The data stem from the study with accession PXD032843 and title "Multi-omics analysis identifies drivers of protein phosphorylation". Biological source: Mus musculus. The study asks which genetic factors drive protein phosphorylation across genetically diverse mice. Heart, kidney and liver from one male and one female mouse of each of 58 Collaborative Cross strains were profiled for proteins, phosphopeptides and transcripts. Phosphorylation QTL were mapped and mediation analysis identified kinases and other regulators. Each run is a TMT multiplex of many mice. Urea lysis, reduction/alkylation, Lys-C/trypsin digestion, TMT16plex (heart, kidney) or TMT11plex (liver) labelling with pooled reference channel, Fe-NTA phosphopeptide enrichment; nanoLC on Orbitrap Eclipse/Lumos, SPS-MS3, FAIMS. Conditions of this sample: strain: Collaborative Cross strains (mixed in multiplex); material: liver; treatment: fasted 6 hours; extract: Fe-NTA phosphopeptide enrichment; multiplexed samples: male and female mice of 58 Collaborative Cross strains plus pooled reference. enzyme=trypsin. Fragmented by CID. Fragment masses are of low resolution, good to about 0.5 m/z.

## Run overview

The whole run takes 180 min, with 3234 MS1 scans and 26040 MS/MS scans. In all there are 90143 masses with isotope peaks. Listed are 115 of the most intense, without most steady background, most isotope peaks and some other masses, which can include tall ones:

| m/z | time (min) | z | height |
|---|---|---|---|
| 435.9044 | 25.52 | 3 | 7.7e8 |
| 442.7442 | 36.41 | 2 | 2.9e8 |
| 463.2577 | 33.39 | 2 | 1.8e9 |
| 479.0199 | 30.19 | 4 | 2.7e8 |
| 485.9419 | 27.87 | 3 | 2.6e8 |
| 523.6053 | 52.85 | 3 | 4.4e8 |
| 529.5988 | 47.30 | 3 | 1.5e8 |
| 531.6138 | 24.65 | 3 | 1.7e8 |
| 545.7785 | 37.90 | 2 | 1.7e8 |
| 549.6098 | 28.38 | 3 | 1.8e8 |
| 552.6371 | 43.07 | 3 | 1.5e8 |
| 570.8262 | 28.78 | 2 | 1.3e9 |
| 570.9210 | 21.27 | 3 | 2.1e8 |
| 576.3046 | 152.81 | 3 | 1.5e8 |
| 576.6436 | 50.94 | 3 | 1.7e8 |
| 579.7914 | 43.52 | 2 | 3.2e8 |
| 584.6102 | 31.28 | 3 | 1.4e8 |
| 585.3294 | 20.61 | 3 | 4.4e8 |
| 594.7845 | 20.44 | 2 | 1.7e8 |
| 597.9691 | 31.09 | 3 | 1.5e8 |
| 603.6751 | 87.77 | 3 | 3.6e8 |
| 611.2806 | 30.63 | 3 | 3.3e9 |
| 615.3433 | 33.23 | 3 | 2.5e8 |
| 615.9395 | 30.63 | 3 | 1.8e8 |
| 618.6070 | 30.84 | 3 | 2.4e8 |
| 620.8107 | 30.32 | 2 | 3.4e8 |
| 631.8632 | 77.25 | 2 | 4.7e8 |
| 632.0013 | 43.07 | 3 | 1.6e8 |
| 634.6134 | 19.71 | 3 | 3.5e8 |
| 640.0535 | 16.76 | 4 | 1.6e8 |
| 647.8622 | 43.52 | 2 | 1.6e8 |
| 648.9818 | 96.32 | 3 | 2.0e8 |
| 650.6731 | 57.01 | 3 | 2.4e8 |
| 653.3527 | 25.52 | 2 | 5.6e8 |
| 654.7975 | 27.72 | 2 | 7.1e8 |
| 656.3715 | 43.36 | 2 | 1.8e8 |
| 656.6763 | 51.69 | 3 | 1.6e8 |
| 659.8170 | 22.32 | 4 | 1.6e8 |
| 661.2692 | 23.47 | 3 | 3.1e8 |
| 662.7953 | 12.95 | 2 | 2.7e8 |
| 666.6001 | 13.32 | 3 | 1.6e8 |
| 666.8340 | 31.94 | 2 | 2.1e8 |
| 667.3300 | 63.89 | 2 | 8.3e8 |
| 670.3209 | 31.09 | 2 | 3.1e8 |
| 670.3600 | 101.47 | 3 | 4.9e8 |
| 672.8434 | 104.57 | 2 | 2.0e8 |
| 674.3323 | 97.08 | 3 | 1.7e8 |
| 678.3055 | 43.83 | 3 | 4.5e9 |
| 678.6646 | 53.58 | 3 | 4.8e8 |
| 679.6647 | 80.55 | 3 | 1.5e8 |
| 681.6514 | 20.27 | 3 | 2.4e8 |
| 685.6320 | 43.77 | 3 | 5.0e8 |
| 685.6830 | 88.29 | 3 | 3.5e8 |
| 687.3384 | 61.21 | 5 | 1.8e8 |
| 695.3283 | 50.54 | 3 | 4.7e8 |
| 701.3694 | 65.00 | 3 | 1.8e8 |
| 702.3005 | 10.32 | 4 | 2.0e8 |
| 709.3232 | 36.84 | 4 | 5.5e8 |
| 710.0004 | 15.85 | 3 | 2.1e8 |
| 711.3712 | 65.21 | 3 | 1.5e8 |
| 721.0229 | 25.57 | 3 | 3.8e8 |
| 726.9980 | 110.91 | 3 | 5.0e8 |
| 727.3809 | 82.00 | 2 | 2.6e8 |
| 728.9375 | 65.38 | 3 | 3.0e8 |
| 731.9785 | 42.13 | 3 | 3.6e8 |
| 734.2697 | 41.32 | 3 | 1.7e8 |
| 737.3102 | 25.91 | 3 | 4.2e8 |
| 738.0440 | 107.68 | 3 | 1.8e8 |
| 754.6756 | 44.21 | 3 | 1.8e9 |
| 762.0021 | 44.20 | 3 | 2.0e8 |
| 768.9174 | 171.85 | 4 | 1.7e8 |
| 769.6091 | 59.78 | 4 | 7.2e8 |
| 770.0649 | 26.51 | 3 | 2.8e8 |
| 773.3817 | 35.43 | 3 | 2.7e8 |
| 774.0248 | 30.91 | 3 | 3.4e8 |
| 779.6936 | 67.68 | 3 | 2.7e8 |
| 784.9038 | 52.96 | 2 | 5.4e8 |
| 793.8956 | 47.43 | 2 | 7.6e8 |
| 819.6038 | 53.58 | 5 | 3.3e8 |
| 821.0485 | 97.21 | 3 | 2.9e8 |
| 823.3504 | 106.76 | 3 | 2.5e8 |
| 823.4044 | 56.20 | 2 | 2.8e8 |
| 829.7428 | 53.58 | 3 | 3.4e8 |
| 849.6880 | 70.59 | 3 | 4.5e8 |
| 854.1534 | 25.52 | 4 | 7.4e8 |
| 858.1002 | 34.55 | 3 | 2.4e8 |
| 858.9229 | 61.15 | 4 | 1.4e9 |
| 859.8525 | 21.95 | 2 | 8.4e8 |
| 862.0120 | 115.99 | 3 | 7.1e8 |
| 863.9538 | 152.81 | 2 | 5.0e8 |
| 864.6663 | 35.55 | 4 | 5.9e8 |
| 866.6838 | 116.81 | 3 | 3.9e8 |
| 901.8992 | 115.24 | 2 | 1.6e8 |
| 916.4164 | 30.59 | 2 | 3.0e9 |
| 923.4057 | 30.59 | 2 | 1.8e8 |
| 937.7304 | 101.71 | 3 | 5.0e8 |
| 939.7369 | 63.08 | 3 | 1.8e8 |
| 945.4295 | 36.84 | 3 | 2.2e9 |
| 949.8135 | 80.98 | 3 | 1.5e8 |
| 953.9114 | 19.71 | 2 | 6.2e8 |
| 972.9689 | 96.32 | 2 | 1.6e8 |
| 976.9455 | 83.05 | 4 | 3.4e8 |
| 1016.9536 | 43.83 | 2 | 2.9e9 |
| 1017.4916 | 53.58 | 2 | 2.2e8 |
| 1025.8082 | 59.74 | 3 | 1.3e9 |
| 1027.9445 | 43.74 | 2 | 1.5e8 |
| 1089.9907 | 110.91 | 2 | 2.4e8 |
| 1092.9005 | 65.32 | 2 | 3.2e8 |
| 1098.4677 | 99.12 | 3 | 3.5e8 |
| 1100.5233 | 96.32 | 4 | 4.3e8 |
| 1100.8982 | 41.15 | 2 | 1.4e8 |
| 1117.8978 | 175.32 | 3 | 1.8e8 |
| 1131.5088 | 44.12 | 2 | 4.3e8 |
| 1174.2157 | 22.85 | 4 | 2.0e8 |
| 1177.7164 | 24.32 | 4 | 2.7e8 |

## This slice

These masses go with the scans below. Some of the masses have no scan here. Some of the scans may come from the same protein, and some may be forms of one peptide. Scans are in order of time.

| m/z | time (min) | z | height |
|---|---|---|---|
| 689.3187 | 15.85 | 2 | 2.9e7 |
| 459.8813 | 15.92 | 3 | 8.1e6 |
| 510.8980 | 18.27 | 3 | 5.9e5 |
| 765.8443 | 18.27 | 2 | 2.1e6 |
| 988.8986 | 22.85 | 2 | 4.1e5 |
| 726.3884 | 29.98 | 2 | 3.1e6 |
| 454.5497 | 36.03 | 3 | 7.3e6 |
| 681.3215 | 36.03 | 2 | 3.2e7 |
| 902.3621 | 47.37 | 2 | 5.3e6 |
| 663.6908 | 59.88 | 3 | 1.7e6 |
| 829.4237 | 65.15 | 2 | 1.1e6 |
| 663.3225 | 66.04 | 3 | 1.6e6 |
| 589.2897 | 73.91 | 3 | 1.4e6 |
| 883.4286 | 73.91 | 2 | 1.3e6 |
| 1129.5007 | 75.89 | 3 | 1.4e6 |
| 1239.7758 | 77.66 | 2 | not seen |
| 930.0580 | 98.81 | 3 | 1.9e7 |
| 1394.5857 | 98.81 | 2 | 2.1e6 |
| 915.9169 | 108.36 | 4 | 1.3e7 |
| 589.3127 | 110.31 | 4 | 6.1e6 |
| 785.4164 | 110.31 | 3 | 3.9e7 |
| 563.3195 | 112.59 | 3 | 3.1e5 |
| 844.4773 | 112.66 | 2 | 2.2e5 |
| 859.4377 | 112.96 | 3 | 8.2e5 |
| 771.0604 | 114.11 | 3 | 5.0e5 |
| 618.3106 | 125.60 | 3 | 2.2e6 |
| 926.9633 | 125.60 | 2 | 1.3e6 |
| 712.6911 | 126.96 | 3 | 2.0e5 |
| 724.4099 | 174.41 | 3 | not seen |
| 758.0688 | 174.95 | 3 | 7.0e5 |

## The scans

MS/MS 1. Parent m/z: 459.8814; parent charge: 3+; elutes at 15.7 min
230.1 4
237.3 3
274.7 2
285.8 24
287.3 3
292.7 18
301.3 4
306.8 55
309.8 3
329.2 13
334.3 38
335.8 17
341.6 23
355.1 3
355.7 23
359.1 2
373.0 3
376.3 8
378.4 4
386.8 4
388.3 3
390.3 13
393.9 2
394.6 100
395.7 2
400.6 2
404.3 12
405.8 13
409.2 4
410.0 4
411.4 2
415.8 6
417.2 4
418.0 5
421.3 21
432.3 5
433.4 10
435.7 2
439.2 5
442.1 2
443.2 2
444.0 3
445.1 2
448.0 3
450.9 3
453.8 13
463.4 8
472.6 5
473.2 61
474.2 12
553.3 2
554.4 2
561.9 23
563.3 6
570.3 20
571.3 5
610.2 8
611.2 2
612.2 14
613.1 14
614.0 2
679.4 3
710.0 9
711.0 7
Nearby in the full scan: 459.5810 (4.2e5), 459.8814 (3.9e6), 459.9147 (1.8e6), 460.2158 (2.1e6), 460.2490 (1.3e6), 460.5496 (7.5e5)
Ion assignments: 473.2 (y2) | 334.3 (y4 2+) | 285.8 (y3 2+) | 355.7 (b4-H3PO4 2+) | 570.3 (y3) | 474.2 (y2 13C) | 404.3 (b5-H3PO4 2+) | 376.3 (y1) | 571.3 (y3 13C)
What it could be: {"[TMT6plex]-S[Phospho]M[Oxidation]S[Phospho]PPPK[TMT6plex]": "99%"}
Protein: Serine/arginine-rich splicing factor 6 (Srsf6, Q3TWW8)

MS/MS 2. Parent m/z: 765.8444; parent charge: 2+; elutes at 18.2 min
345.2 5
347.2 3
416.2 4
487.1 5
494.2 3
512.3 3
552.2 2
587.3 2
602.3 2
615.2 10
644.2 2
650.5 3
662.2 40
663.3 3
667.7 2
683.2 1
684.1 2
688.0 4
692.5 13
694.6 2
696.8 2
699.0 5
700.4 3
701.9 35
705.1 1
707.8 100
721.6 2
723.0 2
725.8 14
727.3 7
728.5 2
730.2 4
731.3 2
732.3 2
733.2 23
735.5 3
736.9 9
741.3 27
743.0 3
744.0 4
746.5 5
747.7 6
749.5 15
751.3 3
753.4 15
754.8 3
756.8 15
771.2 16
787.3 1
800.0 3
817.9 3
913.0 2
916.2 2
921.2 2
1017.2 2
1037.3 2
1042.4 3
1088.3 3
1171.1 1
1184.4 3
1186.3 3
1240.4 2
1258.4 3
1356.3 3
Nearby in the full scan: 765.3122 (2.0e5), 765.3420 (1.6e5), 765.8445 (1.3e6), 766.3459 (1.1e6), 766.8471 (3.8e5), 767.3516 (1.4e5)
Ion assignments: 662.2 (y6) | 701.9 (b5) | 771.2 (b6-H3PO4) | 756.8 (prec-H2O 2+) | 615.2 (b4) | 345.2 (b1) | 487.1 (b3) | 416.2 (b2) | 1258.4 (b11-H3PO4) | 1184.4 (b9) | 663.3 (y6 13C) | 1088.3 (y11-H3PO4) | 347.2 (y3) | 494.2 (y4) | 1356.3 (b11) | 1186.3 (y11) | 684.1 (b5-H2O) | 1037.3 (b8)
What it could be: {"[TMT6plex]-DAAQSS[Phospho]PAFGDR": "65%", "[TMT6plex]-DAAQS[Phospho]SPAFGDR": "30%"}
Protein: Delta-aminolevulinic acid dehydratase (Alad, P10518)

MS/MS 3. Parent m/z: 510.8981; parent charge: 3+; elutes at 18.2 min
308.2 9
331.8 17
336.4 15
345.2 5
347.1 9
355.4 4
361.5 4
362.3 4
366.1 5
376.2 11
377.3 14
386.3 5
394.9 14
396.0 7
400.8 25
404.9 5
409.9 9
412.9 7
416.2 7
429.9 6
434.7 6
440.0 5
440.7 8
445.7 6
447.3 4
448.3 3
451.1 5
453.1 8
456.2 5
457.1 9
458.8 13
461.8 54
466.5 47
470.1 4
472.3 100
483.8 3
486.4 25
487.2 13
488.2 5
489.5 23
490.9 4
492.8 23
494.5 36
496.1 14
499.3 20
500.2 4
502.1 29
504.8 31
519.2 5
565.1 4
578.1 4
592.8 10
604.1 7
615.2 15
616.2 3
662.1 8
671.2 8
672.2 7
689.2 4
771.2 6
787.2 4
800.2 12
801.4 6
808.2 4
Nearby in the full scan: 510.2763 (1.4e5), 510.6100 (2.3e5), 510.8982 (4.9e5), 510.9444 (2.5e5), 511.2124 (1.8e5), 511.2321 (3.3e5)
Ion assignments: 494.5 (y4) | 504.8 (prec-H2O 3+) | 331.8 (y6 2+) | 615.2 (b4) | 458.8 (y8 2+) | 592.8 (b9 2+) | 347.1 (y3) | 409.9 (y8-H3PO4 2+) | 662.1 (y6) | 416.2 (b2) | 345.2 (b1) | 616.2 (b4 13C)
What it could be: {"[TMT6plex]-DAAQSS[Phospho]PAFGDR": "90%", "[TMT6plex]-DAAQS[Phospho]SPAFGDR": "10%"}
Protein: Delta-aminolevulinic acid dehydratase (Alad, P10518)

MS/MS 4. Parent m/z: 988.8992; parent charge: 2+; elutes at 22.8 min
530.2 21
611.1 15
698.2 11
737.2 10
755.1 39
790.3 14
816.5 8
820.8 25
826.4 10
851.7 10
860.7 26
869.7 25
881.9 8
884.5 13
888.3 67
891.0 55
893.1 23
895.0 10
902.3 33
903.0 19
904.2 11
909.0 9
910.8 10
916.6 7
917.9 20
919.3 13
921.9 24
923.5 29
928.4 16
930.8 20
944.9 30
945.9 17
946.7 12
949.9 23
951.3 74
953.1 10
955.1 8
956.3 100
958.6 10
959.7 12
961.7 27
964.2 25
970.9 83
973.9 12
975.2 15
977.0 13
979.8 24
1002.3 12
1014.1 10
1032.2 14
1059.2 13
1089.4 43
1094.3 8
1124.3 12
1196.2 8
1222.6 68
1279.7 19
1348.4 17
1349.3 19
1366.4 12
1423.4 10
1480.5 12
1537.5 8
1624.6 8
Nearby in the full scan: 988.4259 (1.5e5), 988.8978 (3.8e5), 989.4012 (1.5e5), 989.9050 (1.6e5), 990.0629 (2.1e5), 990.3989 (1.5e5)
Ion assignments: 1222.6 (b10) | 888.3 (b6) | 1089.4 (y14) | 755.1 (y10) | 979.8 (prec-H2O 2+) | 530.2 (b4-H3PO4) | 1349.3 (y16) | 1348.4 (b12-H2O) | 975.2 (y12) | 611.1 (y8) | 1032.2 (y13) | 790.3 (b6-H3PO4) | 1059.2 (b9) | 1480.5 (b14) | 1366.4 (b12) | 1002.3 (b8) | 1124.3 (b10-H3PO4) | 904.2 (b8-H3PO4) | 698.2 (y9) | 737.2 (y10-H2O) | 1423.4 (b13) | 1624.6 (b16) | 1537.5 (b15)
What it could be: {"[TMT6plex]-SSGS[Phospho]PYGGGYGSGGGSGGYG": "85%", "[TMT6plex]-SS[Phospho]GSPYGGGYGSGGGSGGYG": "10%"}
Protein: Heterogeneous nuclear ribonucleoprotein A3 (Hnrnpa3, Q8BG05)

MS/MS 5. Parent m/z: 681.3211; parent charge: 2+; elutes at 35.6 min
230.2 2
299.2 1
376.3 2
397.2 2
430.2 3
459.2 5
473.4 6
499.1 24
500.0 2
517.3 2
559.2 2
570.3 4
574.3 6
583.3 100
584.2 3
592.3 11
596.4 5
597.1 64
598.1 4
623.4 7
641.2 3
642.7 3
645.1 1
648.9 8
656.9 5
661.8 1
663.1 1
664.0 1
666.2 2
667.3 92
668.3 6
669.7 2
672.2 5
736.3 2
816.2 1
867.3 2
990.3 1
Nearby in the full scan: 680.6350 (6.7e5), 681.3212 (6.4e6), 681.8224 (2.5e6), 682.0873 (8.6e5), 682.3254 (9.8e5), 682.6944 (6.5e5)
Compared with scan 1, this peptide measures about 15.99 Da lighter. Shared peaks include scan 1's y1, y2 and y3.
Ion assignments: 667.3 (y4 or a3) | 597.1 (b3-H3PO4) | 473.4 (y2) | 672.2 (prec-H2O 2+) | 598.1 (b3-H3PO4 13C) | 570.3 (y3) | 430.2 (b2-H3PO4) | 376.3 (y1)
What it could be: {"[TMT6plex]-S[Phospho]MS[Phospho]PPPK[TMT6plex]": "99%"}
Protein: Serine/arginine-rich splicing factor 6 (Srsf6, Q3TWW8)

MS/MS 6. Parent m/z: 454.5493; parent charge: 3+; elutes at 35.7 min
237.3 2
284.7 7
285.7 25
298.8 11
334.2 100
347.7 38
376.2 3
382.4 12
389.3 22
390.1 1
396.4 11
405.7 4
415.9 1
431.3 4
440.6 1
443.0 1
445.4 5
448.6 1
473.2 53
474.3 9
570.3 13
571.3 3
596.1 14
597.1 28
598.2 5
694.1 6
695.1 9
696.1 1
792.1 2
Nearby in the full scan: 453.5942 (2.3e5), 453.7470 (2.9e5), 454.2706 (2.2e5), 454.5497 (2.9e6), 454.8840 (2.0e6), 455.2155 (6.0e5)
Same neutral mass as scan 5, in a different charge state and at about the same time. The peaks in common include scan 5's y1, y2 and y3.
Ion assignments: 334.2 (y4 2+) | 473.2 (y2) | 347.7 (b4-H3PO4 2+) | 597.1 (b3-H3PO4) | 285.7 (y3 2+) | 570.3 (y3) | 396.4 (b5-H3PO4 2+ or b4 2+) | 474.3 (y2 13C) | 695.1 (b3) | 694.1 (b4-H3PO4) | 445.4 (b5 2+) | 598.2 (b3-H3PO4 13C) | 376.2 (y1) | 571.3 (y3 13C) | 792.1 (b4) | 696.1 (b3 13C)
What it could be: {"[TMT6plex]-S[Phospho]MS[Phospho]PPPK[TMT6plex]": "95%"}
Protein: Serine/arginine-rich splicing factor 6 (Srsf6, Q3TWW8)

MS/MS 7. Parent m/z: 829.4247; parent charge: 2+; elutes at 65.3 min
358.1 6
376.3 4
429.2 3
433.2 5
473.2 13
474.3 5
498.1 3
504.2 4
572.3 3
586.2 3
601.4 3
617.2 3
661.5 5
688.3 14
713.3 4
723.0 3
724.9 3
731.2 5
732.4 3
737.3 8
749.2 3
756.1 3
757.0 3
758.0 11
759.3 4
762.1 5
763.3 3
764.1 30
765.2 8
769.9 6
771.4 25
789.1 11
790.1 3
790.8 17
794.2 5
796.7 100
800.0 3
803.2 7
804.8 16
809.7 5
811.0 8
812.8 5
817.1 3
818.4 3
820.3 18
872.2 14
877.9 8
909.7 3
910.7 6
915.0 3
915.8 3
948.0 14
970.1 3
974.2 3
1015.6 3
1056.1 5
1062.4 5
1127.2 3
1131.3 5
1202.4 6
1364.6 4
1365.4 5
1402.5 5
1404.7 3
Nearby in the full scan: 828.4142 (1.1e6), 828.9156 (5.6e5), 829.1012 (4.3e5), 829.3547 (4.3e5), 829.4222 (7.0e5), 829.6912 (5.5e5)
Ion assignments: 820.3 (prec-H2O 2+) | 688.3 (y5) | 872.2 (b6-H3PO4) | 803.2 (y6) | 1202.4 (y10-H3PO4) | 1062.4 (y8) | 433.2 (y2) | 504.2 (y3) | 376.3 (y1) | 617.2 (y4) | 498.1 (b3-H3PO4) | 429.2 (b2)
What it could be: {"[TMT6plex]-QAS[Phospho]QMDALAGK[TMT6plex]": "99%"}
Protein: Atypical chemokine receptor 1 (Ackr1, Q9QUI6)

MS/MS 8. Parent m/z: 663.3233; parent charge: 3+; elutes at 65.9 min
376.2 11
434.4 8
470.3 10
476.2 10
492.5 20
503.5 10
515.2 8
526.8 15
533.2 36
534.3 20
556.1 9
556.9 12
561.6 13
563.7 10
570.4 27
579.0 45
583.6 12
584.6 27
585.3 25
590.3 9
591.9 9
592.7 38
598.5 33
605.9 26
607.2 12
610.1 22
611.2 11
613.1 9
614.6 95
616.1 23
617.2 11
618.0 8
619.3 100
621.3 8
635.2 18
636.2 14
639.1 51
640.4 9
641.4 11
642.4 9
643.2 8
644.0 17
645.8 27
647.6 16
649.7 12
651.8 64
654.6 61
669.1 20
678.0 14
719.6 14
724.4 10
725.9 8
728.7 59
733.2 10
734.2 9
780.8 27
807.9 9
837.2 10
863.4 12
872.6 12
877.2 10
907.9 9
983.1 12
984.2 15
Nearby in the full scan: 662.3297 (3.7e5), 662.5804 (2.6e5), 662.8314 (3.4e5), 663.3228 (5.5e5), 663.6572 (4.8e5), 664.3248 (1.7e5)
Ion assignments: 619.3 (b10-H2O 2+) | 728.7 (b12 2+) | 533.2 (y5) | 678.0 (b11 2+) | 503.5 (y10 2+) | 476.2 (y4) | 515.2 (y5-H2O)
What it could be: {"[TMT6plex]-GSLS[Phospho]SLEQGSVTGTEAR": "35%", "[TMT6plex]-GSLSS[Phospho]LEQGSVTGTEAR": "30%", "[TMT6plex]-GS[Phospho]LSSLEQGSVTGTEAR": "20%"}
Protein: ATP-binding cassette sub-family G member 5 (Abcg5, Q99PE8)

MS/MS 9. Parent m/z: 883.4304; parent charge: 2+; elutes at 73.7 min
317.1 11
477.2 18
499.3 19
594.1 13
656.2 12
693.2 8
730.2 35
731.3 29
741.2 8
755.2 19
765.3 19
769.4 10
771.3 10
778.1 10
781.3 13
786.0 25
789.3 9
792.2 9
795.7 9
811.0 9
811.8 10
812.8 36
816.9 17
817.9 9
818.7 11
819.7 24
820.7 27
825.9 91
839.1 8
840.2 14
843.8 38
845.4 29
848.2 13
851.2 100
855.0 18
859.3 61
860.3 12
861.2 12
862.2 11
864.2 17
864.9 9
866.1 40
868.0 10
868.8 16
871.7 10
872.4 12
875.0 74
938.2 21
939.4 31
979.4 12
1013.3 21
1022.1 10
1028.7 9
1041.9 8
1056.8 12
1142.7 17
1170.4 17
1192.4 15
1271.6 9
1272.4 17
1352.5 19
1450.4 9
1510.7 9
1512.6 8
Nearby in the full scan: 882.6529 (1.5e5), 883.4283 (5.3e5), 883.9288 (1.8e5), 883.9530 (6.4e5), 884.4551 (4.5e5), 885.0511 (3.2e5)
Ion assignments: 730.2 (y6) | 1352.5 (y11) | 499.3 (a3) | 979.4 (y8-NH3) | 656.2 (b4) | 317.1 (b1)
What it could be: {"[TMT6plex]-SPLENS[Phospho]VPC[Carbamidomethyl]LANR": "85%"}
Protein: Anion exchange protein (Slc4a4, A0A668KM61)

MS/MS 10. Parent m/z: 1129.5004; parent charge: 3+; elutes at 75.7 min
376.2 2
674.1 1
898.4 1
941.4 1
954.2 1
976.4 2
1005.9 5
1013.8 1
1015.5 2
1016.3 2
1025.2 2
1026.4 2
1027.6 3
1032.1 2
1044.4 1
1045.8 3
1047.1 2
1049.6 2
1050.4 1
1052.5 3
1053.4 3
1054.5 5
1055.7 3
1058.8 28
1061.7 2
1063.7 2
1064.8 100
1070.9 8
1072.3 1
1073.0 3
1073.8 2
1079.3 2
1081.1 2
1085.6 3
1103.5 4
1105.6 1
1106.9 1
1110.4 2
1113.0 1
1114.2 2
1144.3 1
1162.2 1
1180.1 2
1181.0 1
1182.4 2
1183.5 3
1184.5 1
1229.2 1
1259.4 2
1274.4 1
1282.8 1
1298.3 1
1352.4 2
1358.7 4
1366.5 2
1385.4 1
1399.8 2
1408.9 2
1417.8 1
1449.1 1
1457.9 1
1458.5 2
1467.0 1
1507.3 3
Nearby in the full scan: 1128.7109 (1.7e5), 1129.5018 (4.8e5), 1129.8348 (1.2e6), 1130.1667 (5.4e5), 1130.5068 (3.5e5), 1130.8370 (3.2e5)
Ion assignments: 1064.8 (y15 2+) | 1045.8 (b16 2+) | 1053.4 (y6) | 1073.0 (y16-H3PO4 2+) | 1182.4 (y7)
What it could be: {"[TMT6plex]-IGHHS[Phospho]TSDDSSAYRS[Phospho]VDEVNYWDK[TMT6plex]": "15%", "[TMT6plex]-IGHHSTS[Phospho]DDSSAYRS[Phospho]VDEVNYWDK[TMT6plex]": "10%", "[TMT6plex]-IGHHS[Phospho]TSDDSS[Phospho]AYRSVDEVNYWDK[TMT6plex]": "10%", "[TMT6plex]-IGHHS[Phospho]TSDDS[Phospho]SAYRSVDEVNYWDK[TMT6plex]": "10%"}
Protein: 2-oxoisovalerate dehydrogenase subunit alpha, mitochondrial (Bckdha, P50136), if the peptide is right

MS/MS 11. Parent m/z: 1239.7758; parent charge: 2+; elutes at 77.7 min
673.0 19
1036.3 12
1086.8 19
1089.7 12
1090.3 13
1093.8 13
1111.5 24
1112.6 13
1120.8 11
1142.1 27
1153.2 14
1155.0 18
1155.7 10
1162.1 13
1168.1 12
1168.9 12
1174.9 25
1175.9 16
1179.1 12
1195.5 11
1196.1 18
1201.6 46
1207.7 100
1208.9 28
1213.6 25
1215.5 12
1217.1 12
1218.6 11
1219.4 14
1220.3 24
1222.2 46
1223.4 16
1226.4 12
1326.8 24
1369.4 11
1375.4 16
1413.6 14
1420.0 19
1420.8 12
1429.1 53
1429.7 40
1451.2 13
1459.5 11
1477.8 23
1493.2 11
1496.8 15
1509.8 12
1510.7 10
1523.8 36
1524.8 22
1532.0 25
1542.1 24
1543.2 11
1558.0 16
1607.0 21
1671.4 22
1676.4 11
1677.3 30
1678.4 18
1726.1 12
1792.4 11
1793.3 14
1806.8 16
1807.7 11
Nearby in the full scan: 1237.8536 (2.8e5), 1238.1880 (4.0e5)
Ion assignments: no ion series assigned
What it could be: not identified

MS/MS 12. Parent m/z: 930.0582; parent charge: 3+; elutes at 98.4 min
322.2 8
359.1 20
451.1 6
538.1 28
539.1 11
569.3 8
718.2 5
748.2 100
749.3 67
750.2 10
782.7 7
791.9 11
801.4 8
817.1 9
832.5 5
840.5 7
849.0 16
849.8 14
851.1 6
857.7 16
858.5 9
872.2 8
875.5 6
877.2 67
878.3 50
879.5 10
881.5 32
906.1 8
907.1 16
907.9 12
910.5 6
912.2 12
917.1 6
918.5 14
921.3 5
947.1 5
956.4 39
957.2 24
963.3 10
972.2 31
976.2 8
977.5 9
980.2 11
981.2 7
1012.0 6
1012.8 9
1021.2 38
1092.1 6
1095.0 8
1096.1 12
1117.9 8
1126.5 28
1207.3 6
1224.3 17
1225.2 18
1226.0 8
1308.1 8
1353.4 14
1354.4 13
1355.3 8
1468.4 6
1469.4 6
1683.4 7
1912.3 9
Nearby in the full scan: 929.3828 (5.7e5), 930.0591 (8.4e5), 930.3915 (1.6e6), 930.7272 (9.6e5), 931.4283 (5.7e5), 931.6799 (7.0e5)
Ion assignments: 748.2 (y6) | 877.2 (y7) | 956.4 (b14 2+) | 1021.2 (b15 2+) | 972.2 (b15-H3PO4 2+) | 538.1 (y4) | 359.1 (b1) | 1224.3 (b8) | 907.1 (b14-H3PO4 2+ or b13 2+) | 857.7 (b13-H3PO4 2+) | 849.0 (b12 2+) | 1353.4 (b9) | 1354.4 (b9 13C) | 791.9 (b11 2+) | 980.2 (b6) | 539.1 (y4 13C) | 569.3 (b3) | 322.2 (y2) | 1117.9 (y19-H3PO4 2+) | 976.2 (y8) | 981.2 (b6 13C) | 1468.4 (b10) | 1012.0 (b15-H2O 2+) | 851.1 (b5) | 1469.4 (b10 13C) | 451.1 (y3) | 947.1 (b14-H2O 2+)
What it could be: {"[TMT6plex]-EPLS[Phospho]DEDEEDNDDVEPISEFR": "99%"}
Protein: Methylosome subunit pICln (Clns1a, Q923F1)

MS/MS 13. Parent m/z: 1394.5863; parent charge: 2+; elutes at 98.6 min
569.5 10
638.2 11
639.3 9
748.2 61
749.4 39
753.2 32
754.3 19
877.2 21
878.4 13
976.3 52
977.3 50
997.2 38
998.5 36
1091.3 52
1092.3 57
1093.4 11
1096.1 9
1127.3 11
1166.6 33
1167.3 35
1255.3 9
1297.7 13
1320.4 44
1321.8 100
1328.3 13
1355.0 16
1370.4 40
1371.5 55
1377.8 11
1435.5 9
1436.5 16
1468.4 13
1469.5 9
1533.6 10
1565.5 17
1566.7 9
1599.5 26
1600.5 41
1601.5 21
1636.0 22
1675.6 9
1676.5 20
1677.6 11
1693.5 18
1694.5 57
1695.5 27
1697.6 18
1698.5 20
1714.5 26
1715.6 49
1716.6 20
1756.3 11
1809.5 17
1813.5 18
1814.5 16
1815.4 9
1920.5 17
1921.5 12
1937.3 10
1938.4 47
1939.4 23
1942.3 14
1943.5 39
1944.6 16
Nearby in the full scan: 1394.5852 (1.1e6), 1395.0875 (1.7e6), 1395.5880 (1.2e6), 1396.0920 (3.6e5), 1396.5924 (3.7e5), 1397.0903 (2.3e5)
Same neutral mass as scan 12, in a different charge state and at about the same time. The peaks in common include that scan's b10, y6, y7 and y8.
Ion assignments: 748.2 (y6) | 1091.3 (y9) | 976.3 (y8) | 1320.4 (y11) | 1370.4 (b10-H3PO4) | 997.2 (b7-H3PO4) | 1167.3 (y19 2+) | 753.2 (b5-H3PO4) | 1599.5 (b12-H3PO4) | 1714.5 (b13-H3PO4) | 877.2 (y7) | 1698.5 (b12 13C) | 1676.5 (y14-NH3) | 754.3 (b5-H3PO4 13C) | 1813.5 (b14-H3PO4) | 1697.6 (b12) | 1693.5 (y14) | 1565.5 (b11-NH3) | 1814.5 (b14-H3PO4 13C) | 1468.4 (b10) | 638.2 (b4-H3PO4) | 1677.6 (y14-NH3 13C) | 1435.5 (y12) | 1566.7 (b11-NH3 13C) | 1255.3 (b9-H3PO4) | 1675.6 (y14-H2O) | 1469.5 (b10 13C)
What it could be: {"[TMT6plex]-EPLS[Phospho]DEDEEDNDDVEPISEFR": "99%"}
Protein: Methylosome subunit pICln (Clns1a, Q923F1)

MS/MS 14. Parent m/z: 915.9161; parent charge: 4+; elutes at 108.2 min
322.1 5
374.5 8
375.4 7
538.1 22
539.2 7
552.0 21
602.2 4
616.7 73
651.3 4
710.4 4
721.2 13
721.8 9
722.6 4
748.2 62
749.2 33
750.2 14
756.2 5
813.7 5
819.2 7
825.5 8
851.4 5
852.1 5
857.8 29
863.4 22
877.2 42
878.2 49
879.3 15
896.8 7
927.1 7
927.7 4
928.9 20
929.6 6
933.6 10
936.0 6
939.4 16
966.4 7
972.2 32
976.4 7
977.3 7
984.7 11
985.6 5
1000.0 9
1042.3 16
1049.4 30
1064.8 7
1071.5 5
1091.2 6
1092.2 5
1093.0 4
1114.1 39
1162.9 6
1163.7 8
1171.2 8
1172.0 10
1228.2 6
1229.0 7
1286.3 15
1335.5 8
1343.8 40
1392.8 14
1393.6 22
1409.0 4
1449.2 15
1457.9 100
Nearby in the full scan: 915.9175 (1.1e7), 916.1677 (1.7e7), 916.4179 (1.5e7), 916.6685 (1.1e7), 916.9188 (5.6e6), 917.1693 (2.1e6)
Relative to scan 13, this peptide measures about 872.48 Da heavier. Shared peaks include that scan's y6, y7, y8 and y9.
Ion assignments: 616.7 (b7 2+) | 748.2 (y6) | 878.2 (b12-H3PO4 2+) | 877.2 (y7) | 1343.8 (b20-H3PO4 2+) | 749.2 (y6 13C) | 1049.4 (b14 2+) | 538.1 (y4) | 552.0 (b6 2+) | 1392.8 (b20 2+) | 721.2 (b9 2+) | 984.7 (b13 2+) | 1000.0 (b14-H3PO4 2+) | 374.5 (y6 2+) | 1171.2 (b16 2+) | 539.2 (y4 13C) | 927.1 (b12 2+) | 1064.8 (b15-H3PO4 2+) | 976.4 (y8) | 1091.2 (y9) | 1228.2 (b17 2+) | 322.1 (y2) | 1092.2 (y9 13C) | 651.3 (y5)
What it could be: {"[TMT6plex]-LGEESK[TMT6plex]EPLS[Phospho]DEDEEDNDDVEPISEFR": "95%"}
Protein: Methylosome subunit pICln (Clns1a, Q923F1)

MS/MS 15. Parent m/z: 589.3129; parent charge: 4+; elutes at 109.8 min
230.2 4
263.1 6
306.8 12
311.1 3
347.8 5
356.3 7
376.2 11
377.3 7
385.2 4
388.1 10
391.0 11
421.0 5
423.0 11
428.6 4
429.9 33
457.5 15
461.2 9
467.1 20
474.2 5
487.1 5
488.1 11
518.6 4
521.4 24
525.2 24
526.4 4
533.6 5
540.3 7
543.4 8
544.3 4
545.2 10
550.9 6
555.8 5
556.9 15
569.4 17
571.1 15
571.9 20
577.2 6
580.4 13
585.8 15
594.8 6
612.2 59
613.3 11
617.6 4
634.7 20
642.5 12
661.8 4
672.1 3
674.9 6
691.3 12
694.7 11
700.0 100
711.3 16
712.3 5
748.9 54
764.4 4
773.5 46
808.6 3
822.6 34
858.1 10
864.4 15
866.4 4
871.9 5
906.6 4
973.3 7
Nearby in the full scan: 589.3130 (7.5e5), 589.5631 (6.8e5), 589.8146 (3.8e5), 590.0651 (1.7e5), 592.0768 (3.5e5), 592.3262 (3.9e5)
Ion assignments: 700.0 (b9-H3PO4 2+) | 612.2 (y5) | 748.9 (b9 2+) | 773.5 (b10-H3PO4 2+) | 822.6 (b10 2+) | 429.9 (y7 2+) | 521.4 (b6-H3PO4 2+) | 525.2 (y4) | 634.7 (b7 2+) | 711.3 (y6) | 585.8 (b7-H3PO4 2+) | 457.5 (b5-H3PO4 2+) | 691.3 (b8 2+) | 642.5 (b8-H3PO4 2+) | 306.8 (y5 2+) | 423.0 (b4 2+) | 613.3 (y5 13C) | 388.1 (y3) | 973.3 (y8) | 263.1 (y4 2+) | 487.1 (y8 2+) | 871.9 (b11 2+) | 712.3 (y6 13C) | 526.4 (y4 13C) | 866.4 (b12-H3PO4 2+)
What it could be: {"[TMT6plex]-SGK[TMT6plex]LS[Phospho]QELDFVSHNVR": "85%", "[TMT6plex]-S[Phospho]GK[TMT6plex]LSQELDFVSHNVR": "10%"}
Protein: Nucleobindin-1 (Nucb1, Q02819)

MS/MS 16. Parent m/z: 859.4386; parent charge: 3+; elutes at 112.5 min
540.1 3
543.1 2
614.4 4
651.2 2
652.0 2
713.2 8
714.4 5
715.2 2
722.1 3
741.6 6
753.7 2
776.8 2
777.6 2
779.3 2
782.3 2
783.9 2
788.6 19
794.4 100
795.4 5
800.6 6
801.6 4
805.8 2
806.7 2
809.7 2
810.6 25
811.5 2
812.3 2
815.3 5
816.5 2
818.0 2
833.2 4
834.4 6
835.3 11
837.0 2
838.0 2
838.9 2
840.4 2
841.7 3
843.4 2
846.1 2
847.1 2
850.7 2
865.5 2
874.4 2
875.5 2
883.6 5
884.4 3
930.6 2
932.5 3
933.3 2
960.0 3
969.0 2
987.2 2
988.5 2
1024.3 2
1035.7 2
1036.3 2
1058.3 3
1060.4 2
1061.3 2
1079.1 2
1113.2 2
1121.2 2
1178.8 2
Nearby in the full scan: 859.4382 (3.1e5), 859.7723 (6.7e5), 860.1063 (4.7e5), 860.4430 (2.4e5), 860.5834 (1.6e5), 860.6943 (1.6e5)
Ion assignments: 810.6 (b6) | 835.3 (y11 2+ or y12-H3PO4 2+) | 883.6 (y13-H3PO4 2+) | 614.4 (b4) | 932.5 (y13 2+) | 722.1 (y10-H3PO4 2+) | 811.5 (b6 13C)
What it could be: {"[TMT6plex]-ELAAVPPELTGS[Phospho]RQS[Phospho]FQK[TMT6plex]": "40%", "[TMT6plex]-ELAAVPPELT[Phospho]GS[Phospho]RQSFQK[TMT6plex]": "20%", "[TMT6plex]-ELAAVPPELT[Phospho]GSRQS[Phospho]FQK[TMT6plex]": "20%"}
Protein: Segment polarity protein dishevelled homolog DVL-1 (Dvl1, P51141), if the peptide is right

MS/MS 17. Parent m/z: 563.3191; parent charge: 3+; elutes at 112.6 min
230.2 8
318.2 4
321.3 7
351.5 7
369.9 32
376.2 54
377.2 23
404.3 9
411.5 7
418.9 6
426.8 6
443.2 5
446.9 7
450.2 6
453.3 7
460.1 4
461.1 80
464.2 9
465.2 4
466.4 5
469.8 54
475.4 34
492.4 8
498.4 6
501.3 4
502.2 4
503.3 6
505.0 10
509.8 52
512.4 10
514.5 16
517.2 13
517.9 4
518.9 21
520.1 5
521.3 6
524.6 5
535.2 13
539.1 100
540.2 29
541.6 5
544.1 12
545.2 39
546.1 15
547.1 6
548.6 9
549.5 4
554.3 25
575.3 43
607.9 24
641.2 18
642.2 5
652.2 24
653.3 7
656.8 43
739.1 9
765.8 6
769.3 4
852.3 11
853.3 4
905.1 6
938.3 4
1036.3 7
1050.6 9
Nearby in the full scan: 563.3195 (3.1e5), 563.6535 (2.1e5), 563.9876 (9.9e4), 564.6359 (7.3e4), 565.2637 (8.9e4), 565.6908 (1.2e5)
Ion assignments: 539.1 (y2) | 376.2 (y1) | 469.8 (b8-H3PO4 2+) | 509.8 (b8-H2O 2+) | 656.8 (b10 2+) | 575.3 (b9 2+) | 545.2 (y8-H3PO4 2+) | 475.4 (y6 2+) | 369.9 (b6-H3PO4 2+ or b5 2+) | 540.2 (y2 13C) | 652.2 (y3) | 607.9 (b10-H3PO4 2+) | 518.9 (b8 2+) | 641.2 (b5-H3PO4) | 852.3 (y5) | 739.1 (b5) | 1036.3 (b8) | 321.3 (b5-H3PO4 2+) | 653.3 (y3 13C) | 426.8 (y5 2+) | 642.2 (b5-H3PO4 13C) | 853.3 (y5 13C) | 501.3 (b3) | 938.3 (b8-H3PO4)
What it could be: {"[TMT6plex]-ATVS[Phospho]APSLLYK[TMT6plex]": "85%", "[TMT6plex]-AT[Phospho]VSAPSLLYK[TMT6plex]": "15%"}
Protein: Activating signal cointegrator 1 complex subunit 1 (Ascc1, Q9D8Z1)

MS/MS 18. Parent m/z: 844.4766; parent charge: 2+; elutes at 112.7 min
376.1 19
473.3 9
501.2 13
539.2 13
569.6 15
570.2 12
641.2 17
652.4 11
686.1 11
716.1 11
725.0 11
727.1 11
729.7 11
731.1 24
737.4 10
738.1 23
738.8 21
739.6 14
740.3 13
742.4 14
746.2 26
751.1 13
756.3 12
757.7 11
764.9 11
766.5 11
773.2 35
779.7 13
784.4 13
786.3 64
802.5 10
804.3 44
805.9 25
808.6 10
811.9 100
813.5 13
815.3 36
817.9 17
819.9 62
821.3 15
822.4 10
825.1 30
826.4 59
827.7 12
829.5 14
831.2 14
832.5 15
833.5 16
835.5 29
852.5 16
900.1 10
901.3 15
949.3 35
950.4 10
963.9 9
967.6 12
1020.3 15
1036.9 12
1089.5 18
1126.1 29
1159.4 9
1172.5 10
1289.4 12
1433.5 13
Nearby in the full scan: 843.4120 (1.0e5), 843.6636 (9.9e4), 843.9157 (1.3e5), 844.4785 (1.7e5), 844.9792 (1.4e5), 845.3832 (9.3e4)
The same neutral mass as scan 17, in a different charge state and at about the same time. The peaks in common include scan 17's b3, y1, y2, y3 and y5.
Ion assignments: 949.3 (y6) | 376.1 (y1) | 1089.5 (y8-H3PO4) | 641.2 (b5-H3PO4) | 852.5 (y5) | 1020.3 (y7) | 539.2 (y2) | 501.2 (b3) | 570.2 (b4-H3PO4) | 652.4 (y3) | 950.4 (y6 13C) | 473.3 (a3)
What it could be: {"[TMT6plex]-ATVS[Phospho]APSLLYK[TMT6plex]": "95%"}
Protein: Activating signal cointegrator 1 complex subunit 1 (Ascc1, Q9D8Z1)

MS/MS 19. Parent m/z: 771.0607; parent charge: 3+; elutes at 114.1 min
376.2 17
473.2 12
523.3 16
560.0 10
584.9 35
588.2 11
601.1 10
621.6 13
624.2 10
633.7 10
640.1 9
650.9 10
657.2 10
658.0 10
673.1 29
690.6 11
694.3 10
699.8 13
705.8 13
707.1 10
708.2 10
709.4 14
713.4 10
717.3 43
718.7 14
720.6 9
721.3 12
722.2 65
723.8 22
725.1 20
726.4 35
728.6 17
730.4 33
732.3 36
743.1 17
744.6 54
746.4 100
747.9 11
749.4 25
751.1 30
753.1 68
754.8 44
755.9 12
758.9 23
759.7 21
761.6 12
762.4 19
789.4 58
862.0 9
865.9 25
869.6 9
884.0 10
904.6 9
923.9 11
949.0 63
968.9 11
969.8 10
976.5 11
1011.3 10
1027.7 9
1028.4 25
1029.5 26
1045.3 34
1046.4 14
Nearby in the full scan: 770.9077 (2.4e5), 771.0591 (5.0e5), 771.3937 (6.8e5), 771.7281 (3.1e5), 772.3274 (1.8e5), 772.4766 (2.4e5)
Ion assignments: 744.6 (y14 2+) | 584.9 (b9-H3PO4 2+) | 865.9 (y16 2+) | 523.3 (y10 2+) | 884.0 (b15-H3PO4 2+) | 694.3 (b4)
What it could be: {"[TMT6plex]-S[Phospho]PSLESLSRPPSLGFGNTR": "80%", "[TMT6plex]-SPS[Phospho]LESLSRPPSLGFGNTR": "20%"}
Protein: Cytospin-B (Specc1, Q5SXY1)

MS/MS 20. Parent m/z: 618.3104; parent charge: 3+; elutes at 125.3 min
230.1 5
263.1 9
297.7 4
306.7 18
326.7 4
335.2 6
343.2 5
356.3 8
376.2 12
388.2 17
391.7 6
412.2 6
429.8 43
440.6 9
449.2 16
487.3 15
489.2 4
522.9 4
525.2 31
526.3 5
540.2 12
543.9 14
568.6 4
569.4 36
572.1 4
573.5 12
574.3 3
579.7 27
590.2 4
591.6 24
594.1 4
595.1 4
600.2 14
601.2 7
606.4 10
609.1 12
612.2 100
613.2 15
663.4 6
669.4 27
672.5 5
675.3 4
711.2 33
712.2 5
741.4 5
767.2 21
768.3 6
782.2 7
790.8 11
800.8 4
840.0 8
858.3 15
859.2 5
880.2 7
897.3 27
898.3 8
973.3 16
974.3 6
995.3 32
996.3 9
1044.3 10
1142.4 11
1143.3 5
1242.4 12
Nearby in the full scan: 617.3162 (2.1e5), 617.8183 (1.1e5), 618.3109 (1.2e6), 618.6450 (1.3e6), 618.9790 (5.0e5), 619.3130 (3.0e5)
Compared with scan 15, the neutral mass is about 501.31 Da lighter. Shared peaks include that scan's y4, y4 2+, y5, y5 2+, y6, y7 2+, y8 and y8 2+. Shifted by that mass, divided by the ion's charge: that scan's b8 2+ to 440.6 (b5 2+ here).
Ion assignments: 612.2 (y5) | 429.8 (y7 2+) | 711.2 (y6) | 995.3 (b6) | 525.2 (y4) | 897.3 (b6-H3PO4) | 767.2 (b4) | 306.7 (y5 2+) | 388.2 (y3) | 449.2 (b6-H3PO4 2+) | 973.3 (y8) | 487.3 (y8 2+) | 858.3 (y7) | 613.2 (y5 13C) | 543.9 (y9 2+) | 540.2 (b3-H3PO4) | 790.8 (b12-H3PO4 2+ or b11 2+) | 1142.4 (b7) | 263.1 (y4 2+) | 440.6 (b5 2+) | 996.3 (b6 13C) | 840.0 (b12 2+) | 898.3 (b6-H3PO4 13C) | 880.2 (b5) | 974.3 (y8 13C) | 412.2 (b2-H3PO4) | 768.3 (b4 13C) | 741.4 (b11-H3PO4 2+) | 343.2 (b1) | 1143.3 (b7 13C) | 712.2 (y6 13C) | 526.3 (y4 13C) | 672.5 (y11 2+) | 859.2 (y7 13C) | 595.1 (y5-NH3) | 594.1 (y5-H2O) | 522.9 (b7-H3PO4 2+) | 489.2 (b6-H2O 2+)
What it could be: {"[TMT6plex]-LS[Phospho]QELDFVSHNVR": "99%"}
Protein: Nucleobindin-1 (Nucb1, Q02819)

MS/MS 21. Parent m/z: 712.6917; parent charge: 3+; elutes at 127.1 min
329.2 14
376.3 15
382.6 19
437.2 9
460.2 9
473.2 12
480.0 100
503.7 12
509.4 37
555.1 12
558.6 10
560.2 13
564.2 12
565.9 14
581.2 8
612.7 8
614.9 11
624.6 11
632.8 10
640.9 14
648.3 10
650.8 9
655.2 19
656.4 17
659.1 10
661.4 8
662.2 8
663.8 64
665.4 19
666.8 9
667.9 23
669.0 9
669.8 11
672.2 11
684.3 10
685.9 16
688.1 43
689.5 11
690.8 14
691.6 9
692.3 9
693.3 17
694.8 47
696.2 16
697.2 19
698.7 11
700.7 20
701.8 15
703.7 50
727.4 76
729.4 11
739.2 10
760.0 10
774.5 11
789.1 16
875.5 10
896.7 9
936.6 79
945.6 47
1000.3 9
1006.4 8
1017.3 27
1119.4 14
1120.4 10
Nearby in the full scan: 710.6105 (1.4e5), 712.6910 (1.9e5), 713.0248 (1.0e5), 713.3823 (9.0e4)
Ion assignments: 727.4 (y12 2+) | 663.8 (b10-H2O 2+) | 509.4 (y8 2+) | 1017.3 (y8) | 665.4 (b4-H2O) | 329.2 (b1) | 565.9 (y9 2+) | 564.2 (y4) | 729.4 (b11 2+) | 662.2 (y5-NH3)
What it could be: {"[TMT6plex]-VPEQPPELPQLDS[Phospho]QHL": "99%"}
Protein: Nucleobindin-1 (Nucb1, Q02819)

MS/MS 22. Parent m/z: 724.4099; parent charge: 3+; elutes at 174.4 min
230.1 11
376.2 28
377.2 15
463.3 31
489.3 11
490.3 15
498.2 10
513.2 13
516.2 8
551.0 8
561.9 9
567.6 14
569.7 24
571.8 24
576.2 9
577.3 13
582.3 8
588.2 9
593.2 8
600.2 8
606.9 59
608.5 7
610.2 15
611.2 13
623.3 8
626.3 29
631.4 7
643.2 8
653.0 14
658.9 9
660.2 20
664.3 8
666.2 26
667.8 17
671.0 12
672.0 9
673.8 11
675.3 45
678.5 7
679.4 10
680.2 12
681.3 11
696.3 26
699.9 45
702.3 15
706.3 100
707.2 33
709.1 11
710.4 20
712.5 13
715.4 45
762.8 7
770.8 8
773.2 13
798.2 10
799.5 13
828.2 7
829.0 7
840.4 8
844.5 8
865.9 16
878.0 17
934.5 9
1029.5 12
Ion assignments: 699.9 (b11 2+) | 878.0 (b15 2+) | 1029.5 (y10 or b7) | 934.5 (b16 2+) | 844.5 (y8) | 664.3 (b10 2+) | 516.2 (y4) | 829.0 (b14 2+) | 762.8 (b13-H2O 2+)
What it could be: {"[TMT6plex]-DTVLLEELGQASGLVLER": "60%"}
Protein: Methyltransferase-like 26 (Mettl26, Q9DCS2), if the peptide is right

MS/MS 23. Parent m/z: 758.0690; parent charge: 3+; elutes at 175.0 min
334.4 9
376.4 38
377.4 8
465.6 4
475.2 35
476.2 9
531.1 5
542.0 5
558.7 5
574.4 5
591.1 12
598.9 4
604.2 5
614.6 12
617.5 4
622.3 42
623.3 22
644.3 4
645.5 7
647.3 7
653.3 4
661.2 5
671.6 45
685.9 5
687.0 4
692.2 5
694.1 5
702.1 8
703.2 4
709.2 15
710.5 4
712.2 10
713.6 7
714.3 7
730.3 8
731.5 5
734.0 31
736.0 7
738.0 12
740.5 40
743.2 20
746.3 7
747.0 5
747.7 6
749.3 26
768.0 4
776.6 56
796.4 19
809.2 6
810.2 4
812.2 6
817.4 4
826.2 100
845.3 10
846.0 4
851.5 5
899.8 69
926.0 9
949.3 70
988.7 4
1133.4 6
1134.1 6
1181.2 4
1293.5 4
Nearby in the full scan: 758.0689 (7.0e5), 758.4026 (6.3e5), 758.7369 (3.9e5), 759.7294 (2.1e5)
Ion assignments: 826.2 (b12 2+) | 949.3 (b14 2+) | 899.8 (b13 2+ or b14-H3PO4 2+) | 776.6 (b11 2+) | 622.3 (y3) | 376.4 (y1) | 475.2 (y2) | 623.3 (y3 13C) | 591.1 (b8 2+) | 712.2 (b10 2+) | 476.2 (y2 13C) | 377.4 (y1 13C) | 647.3 (b9 2+) | 1293.5 (b9)
What it could be: {"[TMT6plex]-S[Phospho]LEGLNQELEEVFVK[TMT6plex]": "90%"}
Protein: Protein FAM117A (Fam117a, Q7TNF9)

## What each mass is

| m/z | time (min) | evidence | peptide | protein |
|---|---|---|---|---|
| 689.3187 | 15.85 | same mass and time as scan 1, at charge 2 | [TMT6plex]-S[Phospho]M[Oxidation]S[Phospho]PPPK[TMT6plex] | Srsf6 |
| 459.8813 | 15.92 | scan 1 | [TMT6plex]-S[Phospho]M[Oxidation]S[Phospho]PPPK[TMT6plex] | Srsf6 |
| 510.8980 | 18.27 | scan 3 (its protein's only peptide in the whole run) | [TMT6plex]-DAAQSS[Phospho]PAFGDR (site uncertain) | Alad (rests on one peptide) |
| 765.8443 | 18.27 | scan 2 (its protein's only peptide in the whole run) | [TMT6plex]-DAAQSS[Phospho]PAFGDR (site uncertain) | Alad (rests on one peptide) |
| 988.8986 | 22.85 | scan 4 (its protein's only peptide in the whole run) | [TMT6plex]-SSGS[Phospho]PYGGGYGSGGGSGGYG (site uncertain) | Hnrnpa3 (rests on one peptide) |
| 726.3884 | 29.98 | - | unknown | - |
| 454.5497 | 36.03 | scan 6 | [TMT6plex]-S[Phospho]MS[Phospho]PPPK[TMT6plex] | Srsf6 |
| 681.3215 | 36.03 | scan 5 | [TMT6plex]-S[Phospho]MS[Phospho]PPPK[TMT6plex] | Srsf6 |
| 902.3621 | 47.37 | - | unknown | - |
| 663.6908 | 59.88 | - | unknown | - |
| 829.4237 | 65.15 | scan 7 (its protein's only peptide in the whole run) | [TMT6plex]-QAS[Phospho]QMDALAGK[TMT6plex] | Ackr1 (rests on one peptide) |
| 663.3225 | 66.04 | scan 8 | [TMT6plex]-GSLS[Phospho]SLEQGSVTGTEAR (site uncertain) | Abcg5 |
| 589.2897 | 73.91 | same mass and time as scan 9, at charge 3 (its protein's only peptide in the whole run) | [TMT6plex]-SPLENS[Phospho]VPC[Carbamidomethyl]LANR | Slc4a4 (rests on one peptide) |
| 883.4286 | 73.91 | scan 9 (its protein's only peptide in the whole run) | [TMT6plex]-SPLENS[Phospho]VPC[Carbamidomethyl]LANR | Slc4a4 (rests on one peptide) |
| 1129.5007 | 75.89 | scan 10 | [TMT6plex]-IGHHS[Phospho]TSDDSSAYRS[Phospho]VDEVNYWDK[TMT6plex] (only a guess) | Bckdha, if the peptide is right |
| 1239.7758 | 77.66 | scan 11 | unknown | - |
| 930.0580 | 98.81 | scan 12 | [TMT6plex]-EPLS[Phospho]DEDEEDNDDVEPISEFR | Clns1a |
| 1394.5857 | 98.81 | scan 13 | [TMT6plex]-EPLS[Phospho]DEDEEDNDDVEPISEFR | Clns1a |
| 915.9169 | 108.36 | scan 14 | [TMT6plex]-LGEESK[TMT6plex]EPLS[Phospho]DEDEEDNDDVEPISEFR | Clns1a |
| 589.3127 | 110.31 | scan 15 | [TMT6plex]-SGK[TMT6plex]LS[Phospho]QELDFVSHNVR (site uncertain) | Nucb1 |
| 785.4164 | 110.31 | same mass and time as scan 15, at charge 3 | [TMT6plex]-SGK[TMT6plex]LS[Phospho]QELDFVSHNVR (site uncertain) | Nucb1 |
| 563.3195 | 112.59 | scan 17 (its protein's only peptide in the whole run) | [TMT6plex]-ATVS[Phospho]APSLLYK[TMT6plex] (site uncertain) | Ascc1 (rests on one peptide) |
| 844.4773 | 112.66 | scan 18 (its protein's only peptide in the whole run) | [TMT6plex]-ATVS[Phospho]APSLLYK[TMT6plex] | Ascc1 (rests on one peptide) |
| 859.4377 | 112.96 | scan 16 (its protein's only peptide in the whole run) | [TMT6plex]-ELAAVPPELTGS[Phospho]RQS[Phospho]FQK[TMT6plex] (only a guess) | Dvl1, if the peptide is right (rests on one peptide) |
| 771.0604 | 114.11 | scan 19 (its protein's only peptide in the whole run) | [TMT6plex]-S[Phospho]PSLESLSRPPSLGFGNTR (site uncertain) | Specc1 (rests on one peptide) |
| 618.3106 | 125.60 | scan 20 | [TMT6plex]-LS[Phospho]QELDFVSHNVR | Nucb1 |
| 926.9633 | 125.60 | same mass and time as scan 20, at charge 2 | [TMT6plex]-LS[Phospho]QELDFVSHNVR | Nucb1 |
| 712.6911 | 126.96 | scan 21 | [TMT6plex]-VPEQPPELPQLDS[Phospho]QHL | Nucb1 |
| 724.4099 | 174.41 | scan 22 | [TMT6plex]-DTVLLEELGQASGLVLER (uncertain) | Mettl26, if the peptide is right |
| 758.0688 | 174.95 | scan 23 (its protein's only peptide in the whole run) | [TMT6plex]-S[Phospho]LEGLNQELEEVFVK[TMT6plex] | Fam117a (rests on one peptide) |

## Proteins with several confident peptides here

- Scans 12, 13 and 14: 2 peptides of Methylosome subunit pICln (Clns1a, Q923F1). These scans cover residues 91-117 of its 241 residues.
- Scans 15, 20 and 21: 3 peptides of Nucleobindin-1 (Nucb1, Q02819). These scans cover residues 81-96 and 444-459 of its 459 residues.